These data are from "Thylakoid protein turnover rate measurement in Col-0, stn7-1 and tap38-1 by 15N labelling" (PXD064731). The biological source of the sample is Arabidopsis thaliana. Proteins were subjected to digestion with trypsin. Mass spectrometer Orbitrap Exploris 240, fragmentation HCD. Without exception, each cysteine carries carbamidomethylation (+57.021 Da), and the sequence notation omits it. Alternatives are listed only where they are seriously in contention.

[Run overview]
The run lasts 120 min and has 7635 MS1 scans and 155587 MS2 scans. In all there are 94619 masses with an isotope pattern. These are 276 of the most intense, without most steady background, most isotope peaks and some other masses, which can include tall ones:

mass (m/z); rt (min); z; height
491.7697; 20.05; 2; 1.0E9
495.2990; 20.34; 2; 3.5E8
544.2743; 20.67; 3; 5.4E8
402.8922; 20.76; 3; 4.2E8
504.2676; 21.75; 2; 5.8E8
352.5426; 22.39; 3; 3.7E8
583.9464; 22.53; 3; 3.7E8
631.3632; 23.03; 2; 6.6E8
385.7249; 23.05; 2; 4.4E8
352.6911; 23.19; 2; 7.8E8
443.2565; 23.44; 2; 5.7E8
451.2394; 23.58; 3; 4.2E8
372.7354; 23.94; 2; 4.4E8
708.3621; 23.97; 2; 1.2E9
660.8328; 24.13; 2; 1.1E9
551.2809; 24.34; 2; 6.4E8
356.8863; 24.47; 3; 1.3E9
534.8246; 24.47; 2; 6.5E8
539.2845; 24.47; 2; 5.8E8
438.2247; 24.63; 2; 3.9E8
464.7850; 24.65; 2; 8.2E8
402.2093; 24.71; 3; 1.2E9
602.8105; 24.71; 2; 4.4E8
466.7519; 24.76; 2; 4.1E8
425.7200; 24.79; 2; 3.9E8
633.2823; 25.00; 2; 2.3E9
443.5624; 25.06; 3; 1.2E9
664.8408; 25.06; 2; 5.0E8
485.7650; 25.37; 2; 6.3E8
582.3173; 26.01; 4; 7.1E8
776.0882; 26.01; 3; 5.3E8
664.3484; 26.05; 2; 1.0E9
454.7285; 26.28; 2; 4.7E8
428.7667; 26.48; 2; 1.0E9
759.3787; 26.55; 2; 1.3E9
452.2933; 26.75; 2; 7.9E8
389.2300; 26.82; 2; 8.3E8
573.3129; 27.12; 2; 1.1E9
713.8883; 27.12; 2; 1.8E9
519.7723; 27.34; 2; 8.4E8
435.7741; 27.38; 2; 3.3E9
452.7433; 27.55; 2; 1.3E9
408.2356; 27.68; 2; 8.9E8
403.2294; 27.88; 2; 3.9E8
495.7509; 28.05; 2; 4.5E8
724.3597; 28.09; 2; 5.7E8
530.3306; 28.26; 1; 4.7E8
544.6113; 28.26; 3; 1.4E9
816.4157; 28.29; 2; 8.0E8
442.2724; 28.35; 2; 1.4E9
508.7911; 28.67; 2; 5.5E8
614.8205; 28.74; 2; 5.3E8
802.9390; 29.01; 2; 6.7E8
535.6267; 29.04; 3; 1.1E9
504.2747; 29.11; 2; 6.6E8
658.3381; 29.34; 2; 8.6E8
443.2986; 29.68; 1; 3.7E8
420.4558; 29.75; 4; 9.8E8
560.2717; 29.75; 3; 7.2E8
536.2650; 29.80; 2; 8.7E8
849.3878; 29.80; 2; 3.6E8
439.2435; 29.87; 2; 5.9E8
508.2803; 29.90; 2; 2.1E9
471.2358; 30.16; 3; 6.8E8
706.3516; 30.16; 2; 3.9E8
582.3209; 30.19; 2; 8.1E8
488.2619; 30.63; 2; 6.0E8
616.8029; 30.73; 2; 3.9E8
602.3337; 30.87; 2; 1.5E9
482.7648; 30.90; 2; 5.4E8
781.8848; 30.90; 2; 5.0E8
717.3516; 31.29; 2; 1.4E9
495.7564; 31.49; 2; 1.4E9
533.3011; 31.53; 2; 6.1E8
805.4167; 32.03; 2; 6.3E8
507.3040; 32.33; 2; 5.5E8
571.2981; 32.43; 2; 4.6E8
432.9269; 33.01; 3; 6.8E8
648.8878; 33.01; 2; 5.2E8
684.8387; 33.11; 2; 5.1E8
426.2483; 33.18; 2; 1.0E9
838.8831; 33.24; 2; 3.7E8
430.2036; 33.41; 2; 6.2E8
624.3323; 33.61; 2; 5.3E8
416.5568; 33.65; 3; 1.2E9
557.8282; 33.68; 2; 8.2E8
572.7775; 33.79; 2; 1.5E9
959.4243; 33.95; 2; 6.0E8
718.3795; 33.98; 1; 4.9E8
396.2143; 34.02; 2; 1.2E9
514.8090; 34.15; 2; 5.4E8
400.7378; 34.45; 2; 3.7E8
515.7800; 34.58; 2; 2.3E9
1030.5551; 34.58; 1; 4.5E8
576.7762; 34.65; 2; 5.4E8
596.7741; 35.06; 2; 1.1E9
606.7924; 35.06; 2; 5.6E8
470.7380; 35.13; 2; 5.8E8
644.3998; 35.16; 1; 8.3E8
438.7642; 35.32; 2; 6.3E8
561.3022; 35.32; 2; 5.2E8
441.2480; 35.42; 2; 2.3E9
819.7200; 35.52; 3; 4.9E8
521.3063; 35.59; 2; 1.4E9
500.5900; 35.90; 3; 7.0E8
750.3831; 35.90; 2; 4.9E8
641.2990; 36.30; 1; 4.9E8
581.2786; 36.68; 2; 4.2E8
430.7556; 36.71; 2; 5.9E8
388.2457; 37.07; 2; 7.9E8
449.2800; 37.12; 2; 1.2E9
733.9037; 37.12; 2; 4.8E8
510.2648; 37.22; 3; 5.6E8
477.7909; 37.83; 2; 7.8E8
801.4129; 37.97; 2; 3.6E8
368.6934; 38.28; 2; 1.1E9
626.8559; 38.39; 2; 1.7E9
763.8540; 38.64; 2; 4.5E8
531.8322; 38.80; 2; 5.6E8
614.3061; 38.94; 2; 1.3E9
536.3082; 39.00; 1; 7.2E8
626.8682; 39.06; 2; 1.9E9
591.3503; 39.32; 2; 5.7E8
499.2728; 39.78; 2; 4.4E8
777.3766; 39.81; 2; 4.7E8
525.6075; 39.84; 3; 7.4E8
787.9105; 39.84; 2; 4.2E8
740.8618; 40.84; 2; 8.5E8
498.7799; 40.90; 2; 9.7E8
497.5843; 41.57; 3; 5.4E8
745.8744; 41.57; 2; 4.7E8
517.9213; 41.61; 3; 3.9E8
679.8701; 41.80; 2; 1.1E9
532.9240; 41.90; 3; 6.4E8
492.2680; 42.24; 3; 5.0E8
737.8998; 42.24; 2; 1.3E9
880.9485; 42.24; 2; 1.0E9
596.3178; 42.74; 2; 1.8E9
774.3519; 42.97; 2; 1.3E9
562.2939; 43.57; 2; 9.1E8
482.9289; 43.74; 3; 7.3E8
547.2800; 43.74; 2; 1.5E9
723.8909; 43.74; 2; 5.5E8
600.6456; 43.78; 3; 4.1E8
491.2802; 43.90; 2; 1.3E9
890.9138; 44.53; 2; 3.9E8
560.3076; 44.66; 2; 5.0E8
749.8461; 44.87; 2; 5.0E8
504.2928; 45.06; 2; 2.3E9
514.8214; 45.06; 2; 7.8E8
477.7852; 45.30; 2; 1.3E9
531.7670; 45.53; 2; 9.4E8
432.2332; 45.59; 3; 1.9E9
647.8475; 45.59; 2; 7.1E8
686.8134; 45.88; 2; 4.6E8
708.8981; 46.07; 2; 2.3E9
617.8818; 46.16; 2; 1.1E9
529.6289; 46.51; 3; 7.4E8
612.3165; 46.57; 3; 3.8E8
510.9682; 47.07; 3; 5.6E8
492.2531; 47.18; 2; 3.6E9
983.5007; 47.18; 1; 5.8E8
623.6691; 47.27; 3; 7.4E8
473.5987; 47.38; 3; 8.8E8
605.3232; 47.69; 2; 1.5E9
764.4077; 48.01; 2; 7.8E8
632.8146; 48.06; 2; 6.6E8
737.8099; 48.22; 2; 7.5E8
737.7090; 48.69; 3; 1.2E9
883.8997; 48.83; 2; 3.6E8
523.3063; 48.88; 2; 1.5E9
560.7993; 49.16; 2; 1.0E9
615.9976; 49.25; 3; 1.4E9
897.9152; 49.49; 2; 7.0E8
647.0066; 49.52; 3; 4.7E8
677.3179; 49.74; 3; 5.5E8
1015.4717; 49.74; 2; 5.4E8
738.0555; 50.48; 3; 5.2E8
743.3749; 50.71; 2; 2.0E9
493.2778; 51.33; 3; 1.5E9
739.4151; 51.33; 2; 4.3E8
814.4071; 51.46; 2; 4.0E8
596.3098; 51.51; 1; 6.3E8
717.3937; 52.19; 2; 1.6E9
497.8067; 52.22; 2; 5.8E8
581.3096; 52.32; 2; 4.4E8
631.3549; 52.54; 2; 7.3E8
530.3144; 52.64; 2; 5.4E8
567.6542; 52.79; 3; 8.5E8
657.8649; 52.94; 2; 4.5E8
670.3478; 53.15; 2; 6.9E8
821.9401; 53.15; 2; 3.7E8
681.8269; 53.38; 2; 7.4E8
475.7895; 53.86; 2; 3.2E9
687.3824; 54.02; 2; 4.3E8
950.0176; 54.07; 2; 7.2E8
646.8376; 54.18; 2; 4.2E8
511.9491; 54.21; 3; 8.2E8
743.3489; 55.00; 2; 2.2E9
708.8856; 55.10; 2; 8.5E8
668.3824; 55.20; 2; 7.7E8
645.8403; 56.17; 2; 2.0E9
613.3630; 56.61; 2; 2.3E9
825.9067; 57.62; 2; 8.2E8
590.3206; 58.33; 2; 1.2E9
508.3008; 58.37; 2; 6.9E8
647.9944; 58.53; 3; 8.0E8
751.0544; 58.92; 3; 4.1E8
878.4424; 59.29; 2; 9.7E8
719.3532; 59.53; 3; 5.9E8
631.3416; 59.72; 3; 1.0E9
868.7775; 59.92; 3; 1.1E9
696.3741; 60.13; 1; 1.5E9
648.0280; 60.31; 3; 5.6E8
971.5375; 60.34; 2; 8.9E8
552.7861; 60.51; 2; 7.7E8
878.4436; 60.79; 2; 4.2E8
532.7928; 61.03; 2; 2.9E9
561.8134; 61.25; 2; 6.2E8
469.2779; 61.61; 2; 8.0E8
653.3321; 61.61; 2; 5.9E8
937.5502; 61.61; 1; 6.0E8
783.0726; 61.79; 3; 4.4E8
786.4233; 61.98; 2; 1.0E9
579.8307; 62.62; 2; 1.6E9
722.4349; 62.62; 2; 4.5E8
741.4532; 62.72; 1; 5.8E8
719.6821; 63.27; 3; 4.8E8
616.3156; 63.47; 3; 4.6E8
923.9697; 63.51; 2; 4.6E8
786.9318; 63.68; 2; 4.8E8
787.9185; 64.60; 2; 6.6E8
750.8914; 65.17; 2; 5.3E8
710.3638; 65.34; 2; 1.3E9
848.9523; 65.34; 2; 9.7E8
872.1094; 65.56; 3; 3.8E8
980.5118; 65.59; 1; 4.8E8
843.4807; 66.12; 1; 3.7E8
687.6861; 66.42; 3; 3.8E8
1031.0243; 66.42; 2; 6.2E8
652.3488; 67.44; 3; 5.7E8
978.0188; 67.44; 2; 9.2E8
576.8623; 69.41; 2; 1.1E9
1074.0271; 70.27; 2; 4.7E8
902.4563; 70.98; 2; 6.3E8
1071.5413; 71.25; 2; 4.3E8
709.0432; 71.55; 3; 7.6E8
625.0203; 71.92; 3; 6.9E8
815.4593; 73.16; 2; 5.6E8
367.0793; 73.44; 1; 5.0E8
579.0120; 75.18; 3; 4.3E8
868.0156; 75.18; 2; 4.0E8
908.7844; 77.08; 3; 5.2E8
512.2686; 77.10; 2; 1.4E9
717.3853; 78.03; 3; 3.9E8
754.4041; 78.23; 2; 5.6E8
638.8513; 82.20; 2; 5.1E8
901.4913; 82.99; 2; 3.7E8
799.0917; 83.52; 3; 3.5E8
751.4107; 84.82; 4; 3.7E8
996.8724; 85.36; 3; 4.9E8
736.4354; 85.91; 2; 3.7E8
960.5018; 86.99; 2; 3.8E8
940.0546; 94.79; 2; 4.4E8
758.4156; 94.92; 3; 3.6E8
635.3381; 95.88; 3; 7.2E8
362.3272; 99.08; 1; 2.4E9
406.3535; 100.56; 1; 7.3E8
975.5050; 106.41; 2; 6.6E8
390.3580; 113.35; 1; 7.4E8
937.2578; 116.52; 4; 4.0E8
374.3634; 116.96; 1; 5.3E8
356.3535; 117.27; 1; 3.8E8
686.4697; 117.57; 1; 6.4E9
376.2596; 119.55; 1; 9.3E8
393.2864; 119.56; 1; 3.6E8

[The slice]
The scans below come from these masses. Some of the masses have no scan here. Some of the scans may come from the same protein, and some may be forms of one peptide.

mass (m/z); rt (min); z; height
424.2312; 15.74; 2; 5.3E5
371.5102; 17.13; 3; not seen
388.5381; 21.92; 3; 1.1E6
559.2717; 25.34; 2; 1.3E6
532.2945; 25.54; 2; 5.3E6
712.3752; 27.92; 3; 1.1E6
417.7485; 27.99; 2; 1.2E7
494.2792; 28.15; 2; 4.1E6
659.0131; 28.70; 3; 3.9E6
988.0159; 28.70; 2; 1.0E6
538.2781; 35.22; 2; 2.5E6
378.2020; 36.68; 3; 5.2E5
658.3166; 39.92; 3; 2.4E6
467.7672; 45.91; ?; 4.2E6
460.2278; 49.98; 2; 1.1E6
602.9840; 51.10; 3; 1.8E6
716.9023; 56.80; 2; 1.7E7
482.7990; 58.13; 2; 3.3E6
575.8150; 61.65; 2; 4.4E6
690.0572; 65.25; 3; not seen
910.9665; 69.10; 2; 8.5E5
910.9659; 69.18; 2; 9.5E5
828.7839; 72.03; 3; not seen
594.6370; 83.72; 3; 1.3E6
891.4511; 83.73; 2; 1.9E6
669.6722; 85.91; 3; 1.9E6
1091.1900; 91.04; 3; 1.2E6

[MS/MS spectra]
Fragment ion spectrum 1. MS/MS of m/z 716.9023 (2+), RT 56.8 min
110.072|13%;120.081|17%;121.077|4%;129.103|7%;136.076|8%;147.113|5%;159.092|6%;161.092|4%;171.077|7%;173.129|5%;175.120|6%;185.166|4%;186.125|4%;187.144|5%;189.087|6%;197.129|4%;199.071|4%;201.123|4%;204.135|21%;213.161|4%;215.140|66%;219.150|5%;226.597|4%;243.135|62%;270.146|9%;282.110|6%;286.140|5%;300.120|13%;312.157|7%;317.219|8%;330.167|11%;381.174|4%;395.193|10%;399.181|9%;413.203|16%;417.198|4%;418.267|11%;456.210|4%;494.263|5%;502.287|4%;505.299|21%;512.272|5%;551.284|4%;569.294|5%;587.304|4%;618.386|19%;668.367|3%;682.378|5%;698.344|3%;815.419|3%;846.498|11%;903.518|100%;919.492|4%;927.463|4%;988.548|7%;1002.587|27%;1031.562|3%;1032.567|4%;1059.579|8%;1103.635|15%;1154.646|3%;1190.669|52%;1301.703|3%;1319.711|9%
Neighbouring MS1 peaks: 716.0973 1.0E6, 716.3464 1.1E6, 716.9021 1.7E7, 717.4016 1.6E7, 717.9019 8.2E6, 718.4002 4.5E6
What each peak is:
147.113 → y1
204.135 → y2
317.219 → y3
418.267 → y4
505.299 → y5
618.386 → y6
846.498 → y8
903.518 → y9
1002.587 → y10
1103.635 → y11
1190.669 → y12
1319.711 → y13
243.135 → b2
330.167 → b3
587.304 → b6
815.419 → b8
129.103 → y1-H2O
186.125 → y2-H2O
1301.703 → y13-H2O
312.157 → b3-H2O
413.203 → b4-H2O
512.272 → b5-H2O
569.294 → b6-H2O
698.344 → b7-H2O
215.140 → a2
161.092 → int. ST-CO
171.077 → int. ST-H2O
173.129 → int. TV-CO
185.166 → int. VL-CO
189.087 → int. ST
201.123 → int. TV
213.161 → int. VL
286.140 → int. VGE
417.198 → int. ESTV
Top hit: IESTVGEVLSTIGK
Assignment confidence: 99%
Source protein: Uncharacterized protein At4g13200, chloroplastic (At4g13200, Q8LDV3)

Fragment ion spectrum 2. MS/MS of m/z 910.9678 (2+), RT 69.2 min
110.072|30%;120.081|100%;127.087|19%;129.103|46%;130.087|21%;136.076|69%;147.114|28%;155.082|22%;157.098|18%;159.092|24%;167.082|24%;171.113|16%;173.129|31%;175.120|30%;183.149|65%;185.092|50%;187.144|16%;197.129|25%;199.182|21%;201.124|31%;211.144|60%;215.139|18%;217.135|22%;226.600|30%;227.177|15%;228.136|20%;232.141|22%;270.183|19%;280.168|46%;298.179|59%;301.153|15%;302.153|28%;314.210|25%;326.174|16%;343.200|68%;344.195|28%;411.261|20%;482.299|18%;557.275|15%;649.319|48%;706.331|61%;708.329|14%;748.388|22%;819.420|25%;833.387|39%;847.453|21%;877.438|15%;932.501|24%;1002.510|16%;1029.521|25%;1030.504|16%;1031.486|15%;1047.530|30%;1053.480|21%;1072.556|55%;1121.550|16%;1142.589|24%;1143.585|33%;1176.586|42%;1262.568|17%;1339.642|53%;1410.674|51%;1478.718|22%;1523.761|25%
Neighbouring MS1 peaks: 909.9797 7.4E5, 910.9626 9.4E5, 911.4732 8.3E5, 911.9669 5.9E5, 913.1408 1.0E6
What each peak is:
175.120 → y1
232.141 → y2
706.331 → y6
819.420 → y7
932.501 → y8
1047.530 → y9
1176.586 → y10
1339.642 → y11
1410.674 → y12
1523.761 → y13
185.092 → b2
298.179 → b3
411.261 → b4
482.299 → b5
1002.510 → b9
1029.521 → y9-H2O
1030.504 → y9-NH3
167.082 → b2-H2O
280.168 → b3-H2O
157.098 → a2
270.183 → a3
314.210 → int. SIL
136.076 → imm. Y
Top hit: PSILAYEDLISQCVGR
Assignment confidence: 99%
Source protein: Cyclase-associated protein 1 (CAP1, O65902)

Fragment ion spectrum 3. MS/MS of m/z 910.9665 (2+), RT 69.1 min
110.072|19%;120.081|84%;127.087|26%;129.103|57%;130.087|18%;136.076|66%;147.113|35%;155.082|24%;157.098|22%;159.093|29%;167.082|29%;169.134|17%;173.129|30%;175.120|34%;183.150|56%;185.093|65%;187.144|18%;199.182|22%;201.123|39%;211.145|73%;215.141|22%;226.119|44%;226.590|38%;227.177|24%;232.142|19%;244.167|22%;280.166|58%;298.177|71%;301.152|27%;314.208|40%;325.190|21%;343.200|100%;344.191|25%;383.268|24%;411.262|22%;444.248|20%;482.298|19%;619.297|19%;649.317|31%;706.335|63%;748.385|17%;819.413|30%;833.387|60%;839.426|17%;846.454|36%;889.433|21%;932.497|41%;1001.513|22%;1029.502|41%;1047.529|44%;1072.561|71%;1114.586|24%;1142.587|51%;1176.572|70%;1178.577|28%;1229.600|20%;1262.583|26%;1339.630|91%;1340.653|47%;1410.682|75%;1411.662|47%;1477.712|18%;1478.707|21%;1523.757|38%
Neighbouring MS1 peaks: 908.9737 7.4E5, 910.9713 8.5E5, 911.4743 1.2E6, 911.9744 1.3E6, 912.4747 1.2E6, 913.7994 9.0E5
Same precursor as scan 2 and at about the same time. Recurring here: scan 2's y6, y7, y8, y9, y10, y11, y12 and y13.
What each peak is:
175.120 → y1
232.142 → y2
619.297 → y5
706.335 → y6
819.413 → y7
932.497 → y8
1047.529 → y9
1176.572 → y10
1339.630 → y11
1410.682 → y12
1523.757 → y13
185.093 → b2
298.177 → b3
411.262 → b4
482.298 → b5
889.433 → b8
167.082 → b2-H2O
280.166 → b3-H2O
157.098 → a2
383.268 → a4
314.208 → int. SIL
136.076 → imm. Y
Top hit: PSILAYEDLISQCVGR
Assignment confidence: 99%
Source protein: Cyclase-associated protein 1 (CAP1, O65902)

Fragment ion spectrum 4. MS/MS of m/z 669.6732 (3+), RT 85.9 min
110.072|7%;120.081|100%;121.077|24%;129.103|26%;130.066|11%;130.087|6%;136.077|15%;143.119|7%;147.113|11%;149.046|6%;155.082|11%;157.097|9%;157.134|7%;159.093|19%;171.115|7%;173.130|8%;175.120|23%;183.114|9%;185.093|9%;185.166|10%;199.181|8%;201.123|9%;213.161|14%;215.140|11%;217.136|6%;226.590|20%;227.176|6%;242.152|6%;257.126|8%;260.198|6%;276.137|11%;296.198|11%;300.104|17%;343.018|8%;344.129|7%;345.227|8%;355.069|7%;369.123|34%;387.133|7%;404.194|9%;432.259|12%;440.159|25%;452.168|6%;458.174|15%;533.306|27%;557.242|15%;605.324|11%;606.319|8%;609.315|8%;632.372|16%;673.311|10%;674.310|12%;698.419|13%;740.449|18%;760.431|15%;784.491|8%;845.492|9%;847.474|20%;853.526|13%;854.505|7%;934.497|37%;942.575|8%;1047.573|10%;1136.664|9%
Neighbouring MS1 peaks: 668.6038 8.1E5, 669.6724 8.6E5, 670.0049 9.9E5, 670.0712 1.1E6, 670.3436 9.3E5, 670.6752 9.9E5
What each peak is:
175.120 → y1
345.227 → y3
432.259 → y4
533.306 → y5
632.372 → y6
760.431 → y8
847.474 → y9
934.497 → y10
1047.573 → y11
300.104 → b3
387.133 → b4
458.174 → b5
557.242 → b6
369.123 → b4-H2O
440.159 → b5-H2O
143.119 → int. AV-CO
171.115 → int. AV
173.130 → int. LS-CO
183.114 → int. LS-H2O
201.123 → int. LS
242.152 → int. QL
257.126 → int. QQ
276.137 → int. FQ
404.194 → int. FQQ
120.081 → imm. F
Top hit: [-17.0265]-QGMSAVFQQLSSGAVTSGLR
Assignment confidence: 99%
Source protein: Cyclase-associated protein 1 (CAP1, O65902)

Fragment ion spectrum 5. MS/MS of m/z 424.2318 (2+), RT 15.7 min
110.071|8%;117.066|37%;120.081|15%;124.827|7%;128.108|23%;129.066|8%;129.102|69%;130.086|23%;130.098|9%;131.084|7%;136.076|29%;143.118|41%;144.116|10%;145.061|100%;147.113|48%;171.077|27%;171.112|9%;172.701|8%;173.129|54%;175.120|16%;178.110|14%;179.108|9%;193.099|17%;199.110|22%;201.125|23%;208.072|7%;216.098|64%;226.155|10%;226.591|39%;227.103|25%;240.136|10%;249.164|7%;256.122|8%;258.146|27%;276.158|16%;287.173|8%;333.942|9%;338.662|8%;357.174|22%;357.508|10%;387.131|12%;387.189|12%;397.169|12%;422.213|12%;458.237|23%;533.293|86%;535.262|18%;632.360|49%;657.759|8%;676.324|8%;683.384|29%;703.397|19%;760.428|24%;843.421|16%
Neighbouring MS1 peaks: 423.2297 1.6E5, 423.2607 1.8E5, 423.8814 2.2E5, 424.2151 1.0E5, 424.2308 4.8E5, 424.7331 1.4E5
What each peak is:
147.113 → y1
276.158 → y2
533.293 → y5
632.360 → y6
703.397 → y7
760.428 → y8
145.061 → b2
216.098 → b3
129.102 → y1-H2O
130.086 → y1-NH3
258.146 → y2-H2O
117.066 → a2
129.066 → int. GA
143.118 → int. AV-CO
171.112 → int. AV
387.189 → int. SAVE
Top hit: SGAVSAVEK
Assignment confidence: 99%
Source protein: Cyclase-associated protein 1 (CAP1, O65902)

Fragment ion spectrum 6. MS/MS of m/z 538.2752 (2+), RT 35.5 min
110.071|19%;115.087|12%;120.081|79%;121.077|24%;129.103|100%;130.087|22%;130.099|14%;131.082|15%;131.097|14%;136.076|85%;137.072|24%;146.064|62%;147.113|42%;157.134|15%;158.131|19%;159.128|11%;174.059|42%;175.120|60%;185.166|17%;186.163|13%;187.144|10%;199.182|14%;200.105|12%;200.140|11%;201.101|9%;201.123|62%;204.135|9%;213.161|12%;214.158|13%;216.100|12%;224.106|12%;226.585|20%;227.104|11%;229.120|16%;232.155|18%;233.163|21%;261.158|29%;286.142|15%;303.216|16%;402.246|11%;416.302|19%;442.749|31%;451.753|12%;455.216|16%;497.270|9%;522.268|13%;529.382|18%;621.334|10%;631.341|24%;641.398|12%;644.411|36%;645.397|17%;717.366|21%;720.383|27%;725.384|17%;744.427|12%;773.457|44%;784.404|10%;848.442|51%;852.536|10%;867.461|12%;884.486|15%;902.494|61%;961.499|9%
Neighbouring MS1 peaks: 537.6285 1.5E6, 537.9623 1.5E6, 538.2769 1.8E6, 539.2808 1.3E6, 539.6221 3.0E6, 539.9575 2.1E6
What each peak is:
175.120 → y1
303.216 → y2
416.302 → y3
529.382 → y4
644.411 → y5
773.457 → y6
902.494 → y7
451.753 → y7++
174.059 → b1
884.486 → y7-H2O
442.749 → y7-H2O++
146.064 → a1
Top hit: [+42.0106]-MEEDLIKR
Assignment confidence: 99%
Source protein: Cyclase-associated protein 1 (CAP1, O65902)
Likely co-fragmented peptide: DLGAGNFGVAR (2+), giving b2 229.120, b3 286.142, y4 402.246, y7 720.383, y9 848.442

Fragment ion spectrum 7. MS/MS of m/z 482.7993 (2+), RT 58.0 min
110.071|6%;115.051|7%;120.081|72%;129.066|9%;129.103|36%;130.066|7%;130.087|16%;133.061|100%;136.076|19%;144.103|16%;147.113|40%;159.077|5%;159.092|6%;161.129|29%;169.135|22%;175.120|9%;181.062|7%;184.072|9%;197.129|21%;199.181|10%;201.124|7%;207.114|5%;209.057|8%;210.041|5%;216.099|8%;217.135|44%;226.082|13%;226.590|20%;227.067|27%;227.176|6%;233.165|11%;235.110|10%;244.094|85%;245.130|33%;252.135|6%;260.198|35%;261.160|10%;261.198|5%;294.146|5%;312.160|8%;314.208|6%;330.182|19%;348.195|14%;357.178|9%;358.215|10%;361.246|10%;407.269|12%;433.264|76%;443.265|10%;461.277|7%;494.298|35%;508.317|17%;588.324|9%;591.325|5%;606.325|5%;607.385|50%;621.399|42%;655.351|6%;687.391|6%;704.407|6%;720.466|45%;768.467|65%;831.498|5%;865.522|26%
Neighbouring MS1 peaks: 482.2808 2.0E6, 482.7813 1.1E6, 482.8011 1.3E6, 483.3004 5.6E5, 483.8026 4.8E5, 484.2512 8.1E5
What each peak is:
147.113 → y1
260.198 → y2
407.269 → y3
607.385 → y5
720.466 → y6
245.130 → b2
358.215 → b3
129.103 → y1-H2O
130.087 → y1-NH3
687.391 → b6-H2O
217.135 → a2
314.208 → int. LSL
330.182 → int. SLF-H2O
348.195 → int. SLF
461.277 → int. LSLF
120.081 → imm. F
Top hit: FPLSLFLK
Assignment confidence: 95%
Source protein: RING-type E3 ubiquitin transferase (AXX17_At2g17570, A0A178VZB5)

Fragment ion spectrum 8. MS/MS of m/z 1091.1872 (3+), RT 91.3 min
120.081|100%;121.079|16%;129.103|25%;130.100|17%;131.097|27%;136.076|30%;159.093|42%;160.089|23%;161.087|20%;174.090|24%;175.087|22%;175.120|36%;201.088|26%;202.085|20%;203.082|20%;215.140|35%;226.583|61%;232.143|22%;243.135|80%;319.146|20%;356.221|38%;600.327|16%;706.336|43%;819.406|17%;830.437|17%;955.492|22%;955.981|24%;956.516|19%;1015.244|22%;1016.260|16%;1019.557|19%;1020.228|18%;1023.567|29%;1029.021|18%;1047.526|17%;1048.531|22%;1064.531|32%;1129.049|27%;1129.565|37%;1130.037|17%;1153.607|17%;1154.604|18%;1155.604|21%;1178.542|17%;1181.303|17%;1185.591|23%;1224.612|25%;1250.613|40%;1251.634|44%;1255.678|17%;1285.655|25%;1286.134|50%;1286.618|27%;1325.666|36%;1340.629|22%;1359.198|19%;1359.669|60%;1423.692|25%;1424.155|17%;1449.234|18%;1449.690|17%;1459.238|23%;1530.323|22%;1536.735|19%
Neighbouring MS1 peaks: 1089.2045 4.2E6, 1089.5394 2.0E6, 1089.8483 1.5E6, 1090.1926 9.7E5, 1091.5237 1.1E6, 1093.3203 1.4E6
Compared with scan 2, this peptide measures about 1450.62 Da heavier. Shared peaks include scan 2's y1, y2, y6, y7 and y9.
What each peak is:
175.120 → y1
232.143 → y2
706.336 → y6
819.406 → y7
1047.526 → y9
1325.666 → y25++
202.085 → a3
120.081 → imm. F
136.076 → imm. Y
1048.531 → y9 isotope
Top hit: GGDFSSAAGIDIASSDPSILAYEDLISQCVGR
Assignment confidence: 60%
Alternative assignments: other, 40%
Source protein: Cyclase-associated protein 1 (CAP1, O65902), if the peptide is right

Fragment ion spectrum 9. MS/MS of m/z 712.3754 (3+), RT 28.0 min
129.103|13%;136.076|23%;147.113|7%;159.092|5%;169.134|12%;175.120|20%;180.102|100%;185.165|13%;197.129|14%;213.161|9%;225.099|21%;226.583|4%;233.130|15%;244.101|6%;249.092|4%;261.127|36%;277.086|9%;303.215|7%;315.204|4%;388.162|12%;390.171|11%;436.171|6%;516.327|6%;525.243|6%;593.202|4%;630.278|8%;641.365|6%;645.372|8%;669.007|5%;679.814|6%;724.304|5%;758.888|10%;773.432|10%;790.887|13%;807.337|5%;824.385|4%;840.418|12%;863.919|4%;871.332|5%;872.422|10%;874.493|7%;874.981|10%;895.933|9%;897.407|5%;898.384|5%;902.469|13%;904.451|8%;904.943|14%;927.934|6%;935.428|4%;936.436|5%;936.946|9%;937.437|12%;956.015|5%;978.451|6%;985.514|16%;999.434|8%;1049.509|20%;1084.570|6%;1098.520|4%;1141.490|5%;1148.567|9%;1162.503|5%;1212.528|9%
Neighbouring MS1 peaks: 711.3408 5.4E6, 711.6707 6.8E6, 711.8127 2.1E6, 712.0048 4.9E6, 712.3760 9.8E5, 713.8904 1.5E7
What each peak is:
147.113 → y1
315.204 → y3
641.365 → y7
956.015 → y19++
225.099 → b2
388.162 → b3
129.103 → y1-H2O
136.076 → imm. Y
159.092 → imm. W
Top hit: SHYPLGPVWNASGKPASAPAK
Assignment confidence: 90%
Source protein: Cyclase-associated protein 1 (CAP1, O65902)

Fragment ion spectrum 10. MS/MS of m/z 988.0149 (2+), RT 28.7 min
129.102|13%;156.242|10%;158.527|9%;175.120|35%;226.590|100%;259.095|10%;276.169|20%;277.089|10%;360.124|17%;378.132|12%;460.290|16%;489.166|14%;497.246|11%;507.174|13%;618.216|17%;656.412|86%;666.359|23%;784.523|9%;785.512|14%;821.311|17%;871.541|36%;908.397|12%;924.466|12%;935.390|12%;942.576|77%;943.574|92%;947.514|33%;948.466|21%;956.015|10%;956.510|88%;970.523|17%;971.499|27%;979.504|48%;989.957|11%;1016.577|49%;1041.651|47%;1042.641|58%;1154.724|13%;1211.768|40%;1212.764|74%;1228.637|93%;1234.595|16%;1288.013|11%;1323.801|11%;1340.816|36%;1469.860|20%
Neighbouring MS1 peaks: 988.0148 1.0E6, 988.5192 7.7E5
What each peak is:
175.120 → y1
276.169 → y2
460.290 → y4
656.412 → y6
871.541 → y8
942.576 → y9
1041.651 → y10
1154.724 → y11
1211.768 → y12
378.132 → b3
507.174 → b4
821.311 → b7
360.124 → b3-H2O
489.166 → b4-H2O
618.216 → b5-H2O
956.015 → p-CH4SO++
979.504 → p-NH3++
943.574 → y9 isotope
Top hit: ETM[+15.9949]EEQGLVASKPVAITR
Assignment confidence: 99%
Source protein: Uncharacterized protein At4g13200, chloroplastic (At4g13200, Q8LDV3)

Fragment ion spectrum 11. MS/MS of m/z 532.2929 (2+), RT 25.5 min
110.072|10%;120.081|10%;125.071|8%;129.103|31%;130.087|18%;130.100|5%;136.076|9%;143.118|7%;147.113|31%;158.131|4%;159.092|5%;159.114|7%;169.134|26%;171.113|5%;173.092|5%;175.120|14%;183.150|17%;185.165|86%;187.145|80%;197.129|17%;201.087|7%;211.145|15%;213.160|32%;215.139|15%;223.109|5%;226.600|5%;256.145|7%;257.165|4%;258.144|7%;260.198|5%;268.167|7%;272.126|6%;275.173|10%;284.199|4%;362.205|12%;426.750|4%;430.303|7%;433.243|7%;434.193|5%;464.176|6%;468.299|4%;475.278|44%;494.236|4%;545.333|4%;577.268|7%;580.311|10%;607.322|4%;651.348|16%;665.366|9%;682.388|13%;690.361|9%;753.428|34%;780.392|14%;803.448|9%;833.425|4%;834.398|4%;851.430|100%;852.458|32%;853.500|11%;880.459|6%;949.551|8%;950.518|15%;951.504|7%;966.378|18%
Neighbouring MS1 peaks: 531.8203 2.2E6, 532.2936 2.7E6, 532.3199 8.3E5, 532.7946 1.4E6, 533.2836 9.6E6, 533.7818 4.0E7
What each peak is:
147.113 → y1
275.173 → y2
362.205 → y3
433.243 → y4
580.311 → y5
651.348 → y6
780.392 → y7
851.430 → y8
213.160 → b2
284.199 → b3
129.103 → y1-H2O
130.087 → y1-NH3
258.144 → y2-NH3
833.425 → y8-H2O
834.398 → y8-NH3
185.165 → a2
272.126 → int. AEA
120.081 → imm. F
Top hit: IVAEAFASQK
Assignment confidence: 99%
Source protein: Cyclase-associated protein 1 (CAP1, O65902)

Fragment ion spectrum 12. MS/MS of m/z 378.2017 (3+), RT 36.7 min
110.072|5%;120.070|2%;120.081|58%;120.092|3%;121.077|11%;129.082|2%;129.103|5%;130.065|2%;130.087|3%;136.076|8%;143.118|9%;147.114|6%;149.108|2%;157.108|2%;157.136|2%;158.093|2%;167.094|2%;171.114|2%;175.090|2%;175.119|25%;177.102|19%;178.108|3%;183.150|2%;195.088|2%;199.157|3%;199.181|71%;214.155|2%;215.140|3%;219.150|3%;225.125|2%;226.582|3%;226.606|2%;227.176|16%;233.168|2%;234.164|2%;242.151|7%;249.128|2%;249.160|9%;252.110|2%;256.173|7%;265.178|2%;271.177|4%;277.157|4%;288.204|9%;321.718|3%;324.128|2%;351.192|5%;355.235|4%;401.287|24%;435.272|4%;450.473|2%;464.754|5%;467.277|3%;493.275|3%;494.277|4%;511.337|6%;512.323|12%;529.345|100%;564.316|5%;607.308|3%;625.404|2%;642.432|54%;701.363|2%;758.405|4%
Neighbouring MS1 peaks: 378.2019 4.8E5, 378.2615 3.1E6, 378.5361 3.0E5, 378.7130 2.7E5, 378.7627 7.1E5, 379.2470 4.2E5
What each peak is:
175.119 → y1
288.204 → y2
435.272 → y3
564.316 → y4
351.192 → y5++
758.405 → y6
464.754 → y8++
157.108 → y1-H2O
158.093 → y1-NH3
271.177 → y2-NH3
177.102 → a2
110.072 → imm. H
120.081 → imm. F
Top hit: GFGLGHEFLR
Assignment confidence: 99%
Source protein: GTP-binding protein OBGC, chloroplastic (OBGL, Q8L7L0)

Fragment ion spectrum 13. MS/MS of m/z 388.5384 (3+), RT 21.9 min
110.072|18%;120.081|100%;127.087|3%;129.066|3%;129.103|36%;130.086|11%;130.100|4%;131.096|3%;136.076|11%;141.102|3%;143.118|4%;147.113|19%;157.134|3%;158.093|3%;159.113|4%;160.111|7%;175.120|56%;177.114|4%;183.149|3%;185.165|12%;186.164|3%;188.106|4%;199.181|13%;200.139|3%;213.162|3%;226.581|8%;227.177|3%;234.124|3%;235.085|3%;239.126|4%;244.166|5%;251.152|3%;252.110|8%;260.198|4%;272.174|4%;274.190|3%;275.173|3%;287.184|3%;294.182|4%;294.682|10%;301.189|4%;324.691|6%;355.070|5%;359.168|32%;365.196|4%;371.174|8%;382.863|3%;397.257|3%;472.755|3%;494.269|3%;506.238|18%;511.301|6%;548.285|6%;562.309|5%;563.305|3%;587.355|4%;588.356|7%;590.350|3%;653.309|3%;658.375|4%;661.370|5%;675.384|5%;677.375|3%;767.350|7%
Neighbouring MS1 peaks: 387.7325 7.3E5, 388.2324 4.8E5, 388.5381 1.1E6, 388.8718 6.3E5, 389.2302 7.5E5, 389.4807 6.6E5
What each peak is:
147.113 → y1
260.198 → y2
397.257 → y3
511.301 → y4
658.375 → y5
359.168 → b3
506.238 → b4
653.309 → b5
767.350 → b6
129.103 → y1-H2O
130.086 → y1-NH3
494.269 → y4-NH3
382.863 → p-NH3+++
251.152 → int. HL
252.110 → int. NH
365.196 → int. NHL
110.072 → imm. H
120.081 → imm. F
Top hit: RSDFFNHLK
Assignment confidence: 99%
Source protein: Cyclase-associated protein 1 (CAP1, O65902)

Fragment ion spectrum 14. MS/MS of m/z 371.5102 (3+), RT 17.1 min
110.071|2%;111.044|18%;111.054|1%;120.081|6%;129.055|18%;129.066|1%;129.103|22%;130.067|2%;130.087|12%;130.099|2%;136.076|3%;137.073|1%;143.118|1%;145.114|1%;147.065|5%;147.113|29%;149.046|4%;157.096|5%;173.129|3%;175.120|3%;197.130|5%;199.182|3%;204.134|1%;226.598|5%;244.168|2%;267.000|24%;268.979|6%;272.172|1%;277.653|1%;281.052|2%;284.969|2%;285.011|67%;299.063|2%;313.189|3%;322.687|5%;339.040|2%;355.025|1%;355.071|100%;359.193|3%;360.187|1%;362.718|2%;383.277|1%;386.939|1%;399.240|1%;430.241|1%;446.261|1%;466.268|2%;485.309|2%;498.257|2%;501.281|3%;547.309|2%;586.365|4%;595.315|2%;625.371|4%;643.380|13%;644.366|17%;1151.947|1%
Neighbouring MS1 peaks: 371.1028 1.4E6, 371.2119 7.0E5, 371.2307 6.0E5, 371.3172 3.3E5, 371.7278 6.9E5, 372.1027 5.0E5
What each peak is: no ion series assigned
Top hit: no reliable match

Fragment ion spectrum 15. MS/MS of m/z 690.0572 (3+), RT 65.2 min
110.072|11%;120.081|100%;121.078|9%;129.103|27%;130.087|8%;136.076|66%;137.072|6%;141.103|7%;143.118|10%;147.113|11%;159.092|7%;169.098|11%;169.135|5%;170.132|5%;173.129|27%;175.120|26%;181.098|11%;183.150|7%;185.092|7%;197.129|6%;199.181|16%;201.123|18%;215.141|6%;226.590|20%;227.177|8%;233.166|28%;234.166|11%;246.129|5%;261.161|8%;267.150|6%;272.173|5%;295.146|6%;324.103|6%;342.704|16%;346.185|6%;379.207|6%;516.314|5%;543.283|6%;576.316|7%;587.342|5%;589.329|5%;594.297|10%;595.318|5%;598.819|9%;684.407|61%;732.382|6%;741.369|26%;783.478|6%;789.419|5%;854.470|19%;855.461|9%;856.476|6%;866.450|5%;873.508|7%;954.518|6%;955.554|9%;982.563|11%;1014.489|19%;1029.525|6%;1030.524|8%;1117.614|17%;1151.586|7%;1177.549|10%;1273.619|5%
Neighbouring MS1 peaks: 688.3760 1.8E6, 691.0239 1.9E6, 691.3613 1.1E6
What each peak is:
175.120 → y1
516.314 → y4
587.342 → y5
684.407 → y6
342.704 → y6++
783.478 → y7
955.554 → y9
543.283 → b6
982.563 → b10
598.819 → b12-H2O++
Top hit: GDVSALKPTIMTAVPAILDR
Assignment confidence: 90%
Source protein: Long chain acyl-CoA synthetase 8 (LACS8, Q9SJD4)

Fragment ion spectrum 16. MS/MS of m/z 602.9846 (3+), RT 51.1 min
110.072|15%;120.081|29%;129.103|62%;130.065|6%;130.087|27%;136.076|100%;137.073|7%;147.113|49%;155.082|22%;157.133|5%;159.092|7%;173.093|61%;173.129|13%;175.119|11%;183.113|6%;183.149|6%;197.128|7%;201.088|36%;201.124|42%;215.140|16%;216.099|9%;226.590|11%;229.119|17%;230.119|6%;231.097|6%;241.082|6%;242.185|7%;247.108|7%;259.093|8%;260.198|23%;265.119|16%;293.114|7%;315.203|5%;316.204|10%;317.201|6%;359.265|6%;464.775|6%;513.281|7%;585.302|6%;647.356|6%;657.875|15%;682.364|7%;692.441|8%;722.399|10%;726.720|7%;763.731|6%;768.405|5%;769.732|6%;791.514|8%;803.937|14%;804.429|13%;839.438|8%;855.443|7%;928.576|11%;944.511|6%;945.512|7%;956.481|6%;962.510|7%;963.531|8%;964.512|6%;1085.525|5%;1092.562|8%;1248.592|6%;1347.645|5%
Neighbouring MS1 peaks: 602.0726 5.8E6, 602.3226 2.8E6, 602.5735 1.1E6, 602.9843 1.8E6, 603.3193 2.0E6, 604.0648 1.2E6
What each peak is:
147.113 → y1
260.198 → y2
359.265 → y3
692.441 → y6
791.514 → y7
928.576 → y8
657.875 → y12++
722.399 → y13++
803.937 → y14++
201.088 → b2
129.103 → y1-H2O
130.087 → y1-NH3
242.185 → y2-H2O
173.093 → a2
197.128 → int. TL-H2O
215.140 → int. TL
265.119 → int. EY-CO
293.114 → int. EY
110.072 → imm. H
120.081 → imm. F
136.076 → imm. Y
Top hit: AEYEGDTLHVSFVVIK
Assignment confidence: 99%
Source protein: Transmembrane emp24 domain-containing protein p24beta2 (At3g07680, Q9S7M9)

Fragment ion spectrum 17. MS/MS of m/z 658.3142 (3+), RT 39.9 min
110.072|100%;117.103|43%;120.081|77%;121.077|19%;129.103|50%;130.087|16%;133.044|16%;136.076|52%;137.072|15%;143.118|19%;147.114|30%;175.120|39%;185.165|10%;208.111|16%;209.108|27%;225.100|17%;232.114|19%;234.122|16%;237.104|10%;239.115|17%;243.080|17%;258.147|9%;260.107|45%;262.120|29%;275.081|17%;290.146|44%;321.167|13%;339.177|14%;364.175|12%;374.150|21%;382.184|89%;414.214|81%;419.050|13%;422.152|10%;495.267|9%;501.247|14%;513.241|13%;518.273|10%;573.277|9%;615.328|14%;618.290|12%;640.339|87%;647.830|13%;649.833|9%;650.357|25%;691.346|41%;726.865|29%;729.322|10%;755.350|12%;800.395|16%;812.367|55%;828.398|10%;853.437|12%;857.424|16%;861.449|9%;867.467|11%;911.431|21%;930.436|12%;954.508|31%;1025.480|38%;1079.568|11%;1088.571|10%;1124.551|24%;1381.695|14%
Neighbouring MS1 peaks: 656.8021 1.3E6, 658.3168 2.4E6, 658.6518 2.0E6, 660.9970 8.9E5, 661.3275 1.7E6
What each peak is:
175.120 → y1
290.146 → y2
618.290 → y5
755.350 → y6
812.367 → y7
911.431 → y8
1025.480 → y9
513.241 → y9++
1124.551 → y10
647.830 → y12++
1381.695 → y13
691.346 → y13++
726.865 → y14++
800.395 → y15++
857.424 → y16++
260.107 → b2
374.150 → b3
232.114 → a2
258.147 → int. SGL
275.081 → int. CN
422.152 → int. CNF
110.072 → imm. H
120.081 → imm. F
133.044 → imm. C(cam)
Top hit: VCNFASGLVNVGHNVDDR
Assignment confidence: 99%
Source protein: Long chain acyl-CoA synthetase 8 (LACS8, Q9SJD4)
Likely co-fragmented peptide: GGFVSNIPGDVPR (2+), giving b3 262.120, y6 640.339, y8 867.467, y9 954.508

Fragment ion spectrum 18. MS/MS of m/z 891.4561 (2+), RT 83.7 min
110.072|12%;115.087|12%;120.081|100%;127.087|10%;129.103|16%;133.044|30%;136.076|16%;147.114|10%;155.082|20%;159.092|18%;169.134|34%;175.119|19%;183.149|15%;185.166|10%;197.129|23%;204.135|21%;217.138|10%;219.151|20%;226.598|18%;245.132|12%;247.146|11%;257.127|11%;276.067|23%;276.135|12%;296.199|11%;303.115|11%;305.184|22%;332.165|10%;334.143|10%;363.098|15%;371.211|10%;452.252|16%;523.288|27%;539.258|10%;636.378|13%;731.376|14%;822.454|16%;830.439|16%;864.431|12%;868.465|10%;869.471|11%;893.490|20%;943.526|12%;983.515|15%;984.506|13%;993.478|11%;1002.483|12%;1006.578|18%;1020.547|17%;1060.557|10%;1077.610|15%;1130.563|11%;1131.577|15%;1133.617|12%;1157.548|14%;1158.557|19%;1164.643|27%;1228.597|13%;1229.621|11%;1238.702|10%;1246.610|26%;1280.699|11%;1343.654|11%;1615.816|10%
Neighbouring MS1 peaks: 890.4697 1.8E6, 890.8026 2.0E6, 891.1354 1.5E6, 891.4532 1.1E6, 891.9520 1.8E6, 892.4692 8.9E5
What each peak is:
147.114 → y1
204.135 → y2
305.184 → y3
452.252 → y4
523.288 → y5
636.378 → y6
822.454 → y7
893.490 → y8
1006.578 → y9
1077.610 → y10
1164.643 → y11
303.115 → b3
129.103 → y1-H2O
115.087 → a2
363.098 → int. CDS
371.211 → int. LAW
120.081 → imm. F
133.044 → imm. C(cam)
159.092 → imm. W
Top hit: AACDSLSALAWIAFTGK
Assignment confidence: 99%
Source protein: Cyclase-associated protein 1 (CAP1, O65902)

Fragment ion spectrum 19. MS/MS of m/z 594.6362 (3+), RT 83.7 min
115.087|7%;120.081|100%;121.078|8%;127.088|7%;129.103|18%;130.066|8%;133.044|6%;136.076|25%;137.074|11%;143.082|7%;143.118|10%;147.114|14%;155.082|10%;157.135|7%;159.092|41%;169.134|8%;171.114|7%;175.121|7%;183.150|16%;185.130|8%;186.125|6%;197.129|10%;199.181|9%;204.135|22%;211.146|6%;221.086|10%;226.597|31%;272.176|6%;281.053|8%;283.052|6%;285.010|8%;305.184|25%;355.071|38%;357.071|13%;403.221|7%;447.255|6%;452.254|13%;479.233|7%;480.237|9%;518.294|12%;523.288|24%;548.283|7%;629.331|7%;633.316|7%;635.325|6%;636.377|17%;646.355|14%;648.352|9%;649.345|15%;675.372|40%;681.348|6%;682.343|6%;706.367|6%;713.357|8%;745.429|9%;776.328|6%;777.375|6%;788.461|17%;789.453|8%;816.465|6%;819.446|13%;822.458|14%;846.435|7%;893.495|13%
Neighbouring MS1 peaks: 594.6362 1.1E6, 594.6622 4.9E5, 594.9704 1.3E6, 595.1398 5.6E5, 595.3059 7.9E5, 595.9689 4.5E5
The same neutral mass as scan 18, at another charge and at about the same time. The peaks in common include scan 18's y1, y2, y3, y4, y5, y6, y7 and y8.
What each peak is:
147.114 → y1
204.135 → y2
305.184 → y3
452.254 → y4
523.288 → y5
636.377 → y6
822.458 → y7
893.495 → y8
447.255 → y8++
143.082 → b2
776.328 → b8
129.103 → y1-H2O
186.125 → y2-H2O
403.221 → y7-NH3++
115.087 → a2
120.081 → imm. F
133.044 → imm. C(cam)
159.092 → imm. W
Top hit: AACDSLSALAWIAFTGK
Assignment confidence: 99%
Source protein: Cyclase-associated protein 1 (CAP1, O65902)
Likely co-fragmented peptide: LAM[+15.9949]VAFLGFAVQAAATGK (3+), giving b2 185.130, y6 518.294, y7 646.355, b6 649.345, y8 745.429, y9 816.465, b8 819.446

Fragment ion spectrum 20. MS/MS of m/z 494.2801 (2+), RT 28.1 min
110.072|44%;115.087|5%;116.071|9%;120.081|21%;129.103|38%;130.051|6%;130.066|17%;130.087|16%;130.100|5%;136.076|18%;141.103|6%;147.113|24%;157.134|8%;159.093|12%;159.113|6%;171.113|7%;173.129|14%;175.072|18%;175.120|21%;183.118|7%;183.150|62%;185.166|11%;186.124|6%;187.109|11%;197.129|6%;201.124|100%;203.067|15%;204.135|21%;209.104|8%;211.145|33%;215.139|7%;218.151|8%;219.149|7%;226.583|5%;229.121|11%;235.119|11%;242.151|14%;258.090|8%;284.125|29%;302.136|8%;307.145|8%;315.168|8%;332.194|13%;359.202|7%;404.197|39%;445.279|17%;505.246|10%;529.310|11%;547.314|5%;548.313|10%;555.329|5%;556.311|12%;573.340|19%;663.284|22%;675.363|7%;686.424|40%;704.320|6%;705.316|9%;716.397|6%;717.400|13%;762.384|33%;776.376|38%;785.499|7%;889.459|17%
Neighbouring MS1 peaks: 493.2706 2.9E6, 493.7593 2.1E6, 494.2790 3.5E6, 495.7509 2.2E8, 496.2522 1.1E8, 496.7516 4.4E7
What each peak is:
147.113 → y1
204.135 → y2
332.194 → y3
445.279 → y4
573.340 → y5
686.424 → y6
785.499 → y7
203.067 → b2
302.136 → b3
129.103 → y1-H2O
130.087 → y1-NH3
186.124 → y2-H2O
187.109 → y2-NH3
315.168 → y3-NH3
556.311 → y5-NH3
284.125 → b3-H2O
175.072 → a2
Top hit: DSVLQIQGK
Assignment confidence: 99%
Source protein: Cyclase-associated protein 1 (CAP1, O65902)

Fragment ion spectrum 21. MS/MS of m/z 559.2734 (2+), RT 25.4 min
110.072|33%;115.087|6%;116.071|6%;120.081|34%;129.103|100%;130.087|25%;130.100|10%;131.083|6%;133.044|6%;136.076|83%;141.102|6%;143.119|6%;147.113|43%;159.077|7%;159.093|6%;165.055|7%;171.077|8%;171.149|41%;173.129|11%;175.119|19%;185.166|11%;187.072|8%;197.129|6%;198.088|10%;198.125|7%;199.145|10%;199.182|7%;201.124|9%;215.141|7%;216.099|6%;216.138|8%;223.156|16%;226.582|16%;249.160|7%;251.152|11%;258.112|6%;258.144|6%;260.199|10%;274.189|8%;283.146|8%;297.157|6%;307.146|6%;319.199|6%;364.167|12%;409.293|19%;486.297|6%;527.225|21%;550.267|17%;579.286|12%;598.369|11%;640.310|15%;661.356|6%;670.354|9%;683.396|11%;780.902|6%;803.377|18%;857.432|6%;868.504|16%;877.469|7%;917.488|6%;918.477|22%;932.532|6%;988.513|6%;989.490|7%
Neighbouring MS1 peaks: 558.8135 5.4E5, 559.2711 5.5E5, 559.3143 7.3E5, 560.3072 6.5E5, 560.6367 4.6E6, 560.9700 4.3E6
What each peak is:
147.113 → y1
307.146 → y2
364.167 → y3
527.225 → y4
640.310 → y5
803.377 → y6
989.490 → y8
216.099 → b2
129.103 → y1-H2O
130.087 → y1-NH3
198.088 → b2-H2O
297.157 → b3-H2O
550.267 → p-H2O++
133.044 → imm. C(cam)
136.076 → imm. Y
Top hit: QSVYIYGCK
Assignment confidence: 99%
Source protein: Cyclase-associated protein 1 (CAP1, O65902)

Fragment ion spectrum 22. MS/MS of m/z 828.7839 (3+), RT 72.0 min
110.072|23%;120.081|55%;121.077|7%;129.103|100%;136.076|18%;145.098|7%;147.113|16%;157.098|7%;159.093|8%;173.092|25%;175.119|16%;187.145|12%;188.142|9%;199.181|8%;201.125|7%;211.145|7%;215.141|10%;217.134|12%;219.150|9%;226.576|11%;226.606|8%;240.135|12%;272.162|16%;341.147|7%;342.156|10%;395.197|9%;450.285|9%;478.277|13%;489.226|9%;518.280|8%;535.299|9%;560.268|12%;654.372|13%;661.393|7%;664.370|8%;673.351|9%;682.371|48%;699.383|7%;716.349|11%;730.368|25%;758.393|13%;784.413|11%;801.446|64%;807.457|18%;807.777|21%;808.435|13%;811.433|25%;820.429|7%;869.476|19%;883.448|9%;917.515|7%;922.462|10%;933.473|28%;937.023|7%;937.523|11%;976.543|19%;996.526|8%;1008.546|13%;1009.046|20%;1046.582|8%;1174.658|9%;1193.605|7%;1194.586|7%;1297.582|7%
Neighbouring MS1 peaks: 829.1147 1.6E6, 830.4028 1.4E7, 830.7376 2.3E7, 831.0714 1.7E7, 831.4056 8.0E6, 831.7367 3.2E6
What each peak is:
147.113 → y1
395.197 → y3
933.473 → y8
1174.658 → y10
1008.546 → y19++
341.147 → b3
922.462 → b9
518.280 → b10++
129.103 → y1-H2O
869.476 → y8-CH4SO
801.446 → y15-H2O++
976.543 → y19-CH4SO++
120.081 → imm. F
1009.046 → y19++ isotope
Top hit: [-17.0265]-QTQKPDLAGLAGFLKPLNDVTM[+15.9949]K
Assignment confidence: 90%
Source protein: Cyclase-associated protein 1 (CAP1, O65902)

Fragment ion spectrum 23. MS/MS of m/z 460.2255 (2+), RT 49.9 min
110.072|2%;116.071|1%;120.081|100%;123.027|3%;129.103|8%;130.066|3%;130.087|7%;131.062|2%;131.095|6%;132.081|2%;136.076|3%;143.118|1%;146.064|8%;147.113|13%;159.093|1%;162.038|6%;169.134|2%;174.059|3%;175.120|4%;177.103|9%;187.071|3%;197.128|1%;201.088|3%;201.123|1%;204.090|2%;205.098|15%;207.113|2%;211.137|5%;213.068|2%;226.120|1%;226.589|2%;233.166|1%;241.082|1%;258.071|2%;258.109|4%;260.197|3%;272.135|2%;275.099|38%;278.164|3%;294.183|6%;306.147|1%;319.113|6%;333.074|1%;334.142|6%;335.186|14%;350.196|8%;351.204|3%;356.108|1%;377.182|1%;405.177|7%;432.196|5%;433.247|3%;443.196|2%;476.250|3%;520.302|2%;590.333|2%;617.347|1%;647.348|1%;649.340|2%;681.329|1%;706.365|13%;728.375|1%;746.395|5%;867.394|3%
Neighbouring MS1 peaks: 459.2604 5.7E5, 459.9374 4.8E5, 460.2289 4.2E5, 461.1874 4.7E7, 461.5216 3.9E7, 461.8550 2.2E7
Against scan 6, this peptide measures about 156.10 Da lighter. Shared peaks include that scan's b1. Shifted by that mass: scan 6's y2 to 147.113 (y1 here), y3 to 260.197 (y2 here), y6 to 617.347 (y5 here), y7 to 746.395 (y6 here).
What each peak is:
147.113 → y1
260.197 → y2
617.347 → y5
746.395 → y6
174.059 → b1
129.103 → y1-H2O
130.087 → y1-NH3
146.064 → a1
Top hit: [+42.0106]-MEEDLIK
Assignment confidence: 90%
Source protein: Cyclase-associated protein 1 (CAP1, O65902)

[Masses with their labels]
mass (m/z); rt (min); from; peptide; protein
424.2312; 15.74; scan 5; SGAVSAVEK; CAP1
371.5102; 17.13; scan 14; unknown; -
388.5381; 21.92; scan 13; RSDFFNHLK; CAP1
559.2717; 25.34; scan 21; QSVYIYGCK; CAP1
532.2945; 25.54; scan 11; IVAEAFASQK; CAP1
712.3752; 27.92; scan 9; SHYPLGPVWNASGKPASAPAK; CAP1
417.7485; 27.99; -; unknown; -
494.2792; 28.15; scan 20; DSVLQIQGK; CAP1
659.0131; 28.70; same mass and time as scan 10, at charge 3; ETM[+15.9949]EEQGLVASKPVAITR; At4g13200
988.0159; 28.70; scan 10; ETM[+15.9949]EEQGLVASKPVAITR; At4g13200
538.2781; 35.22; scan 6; [+42.0106]-MEEDLIKR; CAP1
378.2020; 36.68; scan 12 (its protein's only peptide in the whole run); GFGLGHEFLR; OBGL (rests on one peptide)
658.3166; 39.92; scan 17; VCNFASGLVNVGHNVDDR; LACS8
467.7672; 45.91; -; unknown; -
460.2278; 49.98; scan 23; [+42.0106]-MEEDLIK; CAP1
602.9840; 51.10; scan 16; AEYEGDTLHVSFVVIK; At3g07680
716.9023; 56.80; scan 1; IESTVGEVLSTIGK; At4g13200
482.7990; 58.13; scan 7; FPLSLFLK; RING-type E3 ubiquitin transferase (A0A178VZB5)
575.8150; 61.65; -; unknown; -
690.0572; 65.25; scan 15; GDVSALKPTIMTAVPAILDR; LACS8
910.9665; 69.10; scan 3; PSILAYEDLISQCVGR; CAP1
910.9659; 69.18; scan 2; PSILAYEDLISQCVGR; CAP1
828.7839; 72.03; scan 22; [-17.0265]-QTQKPDLAGLAGFLKPLNDVTM[+15.9949]K; CAP1
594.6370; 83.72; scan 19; AACDSLSALAWIAFTGK; CAP1
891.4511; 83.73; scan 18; AACDSLSALAWIAFTGK; CAP1
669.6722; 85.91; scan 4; [-17.0265]-QGMSAVFQQLSSGAVTSGLR; CAP1
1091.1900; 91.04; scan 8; GGDFSSAAGIDIASSDPSILAYEDLISQCVGR (uncertain); CAP1, if the peptide is right

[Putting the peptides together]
- Scans 1 and 10: 2 peptides of Uncharacterized protein At4g13200, chloroplastic (At4g13200, Q8LDV3). These scans cover residues 90-103 and 133-150 of its 185 residues.
- Scans 2, 3, 4, 5, 6, 9, 11, 13, 18, 19, 20, 21, 22 and 23: 12 peptides of Cyclase-associated protein 1 (CAP1, O65902). These scans cover residues 1-8, 48-63, 81-90, 98-120, 129-154, 211-231, 260-279, 294-302 and 347-364 of its 476 residues. Scan 8 may belong here too.
- Scans 15 and 17: 2 peptides of Long chain acyl-CoA synthetase 8 (LACS8, Q9SJD4). These scans cover residues 139-156 and 365-384 of its 720 residues.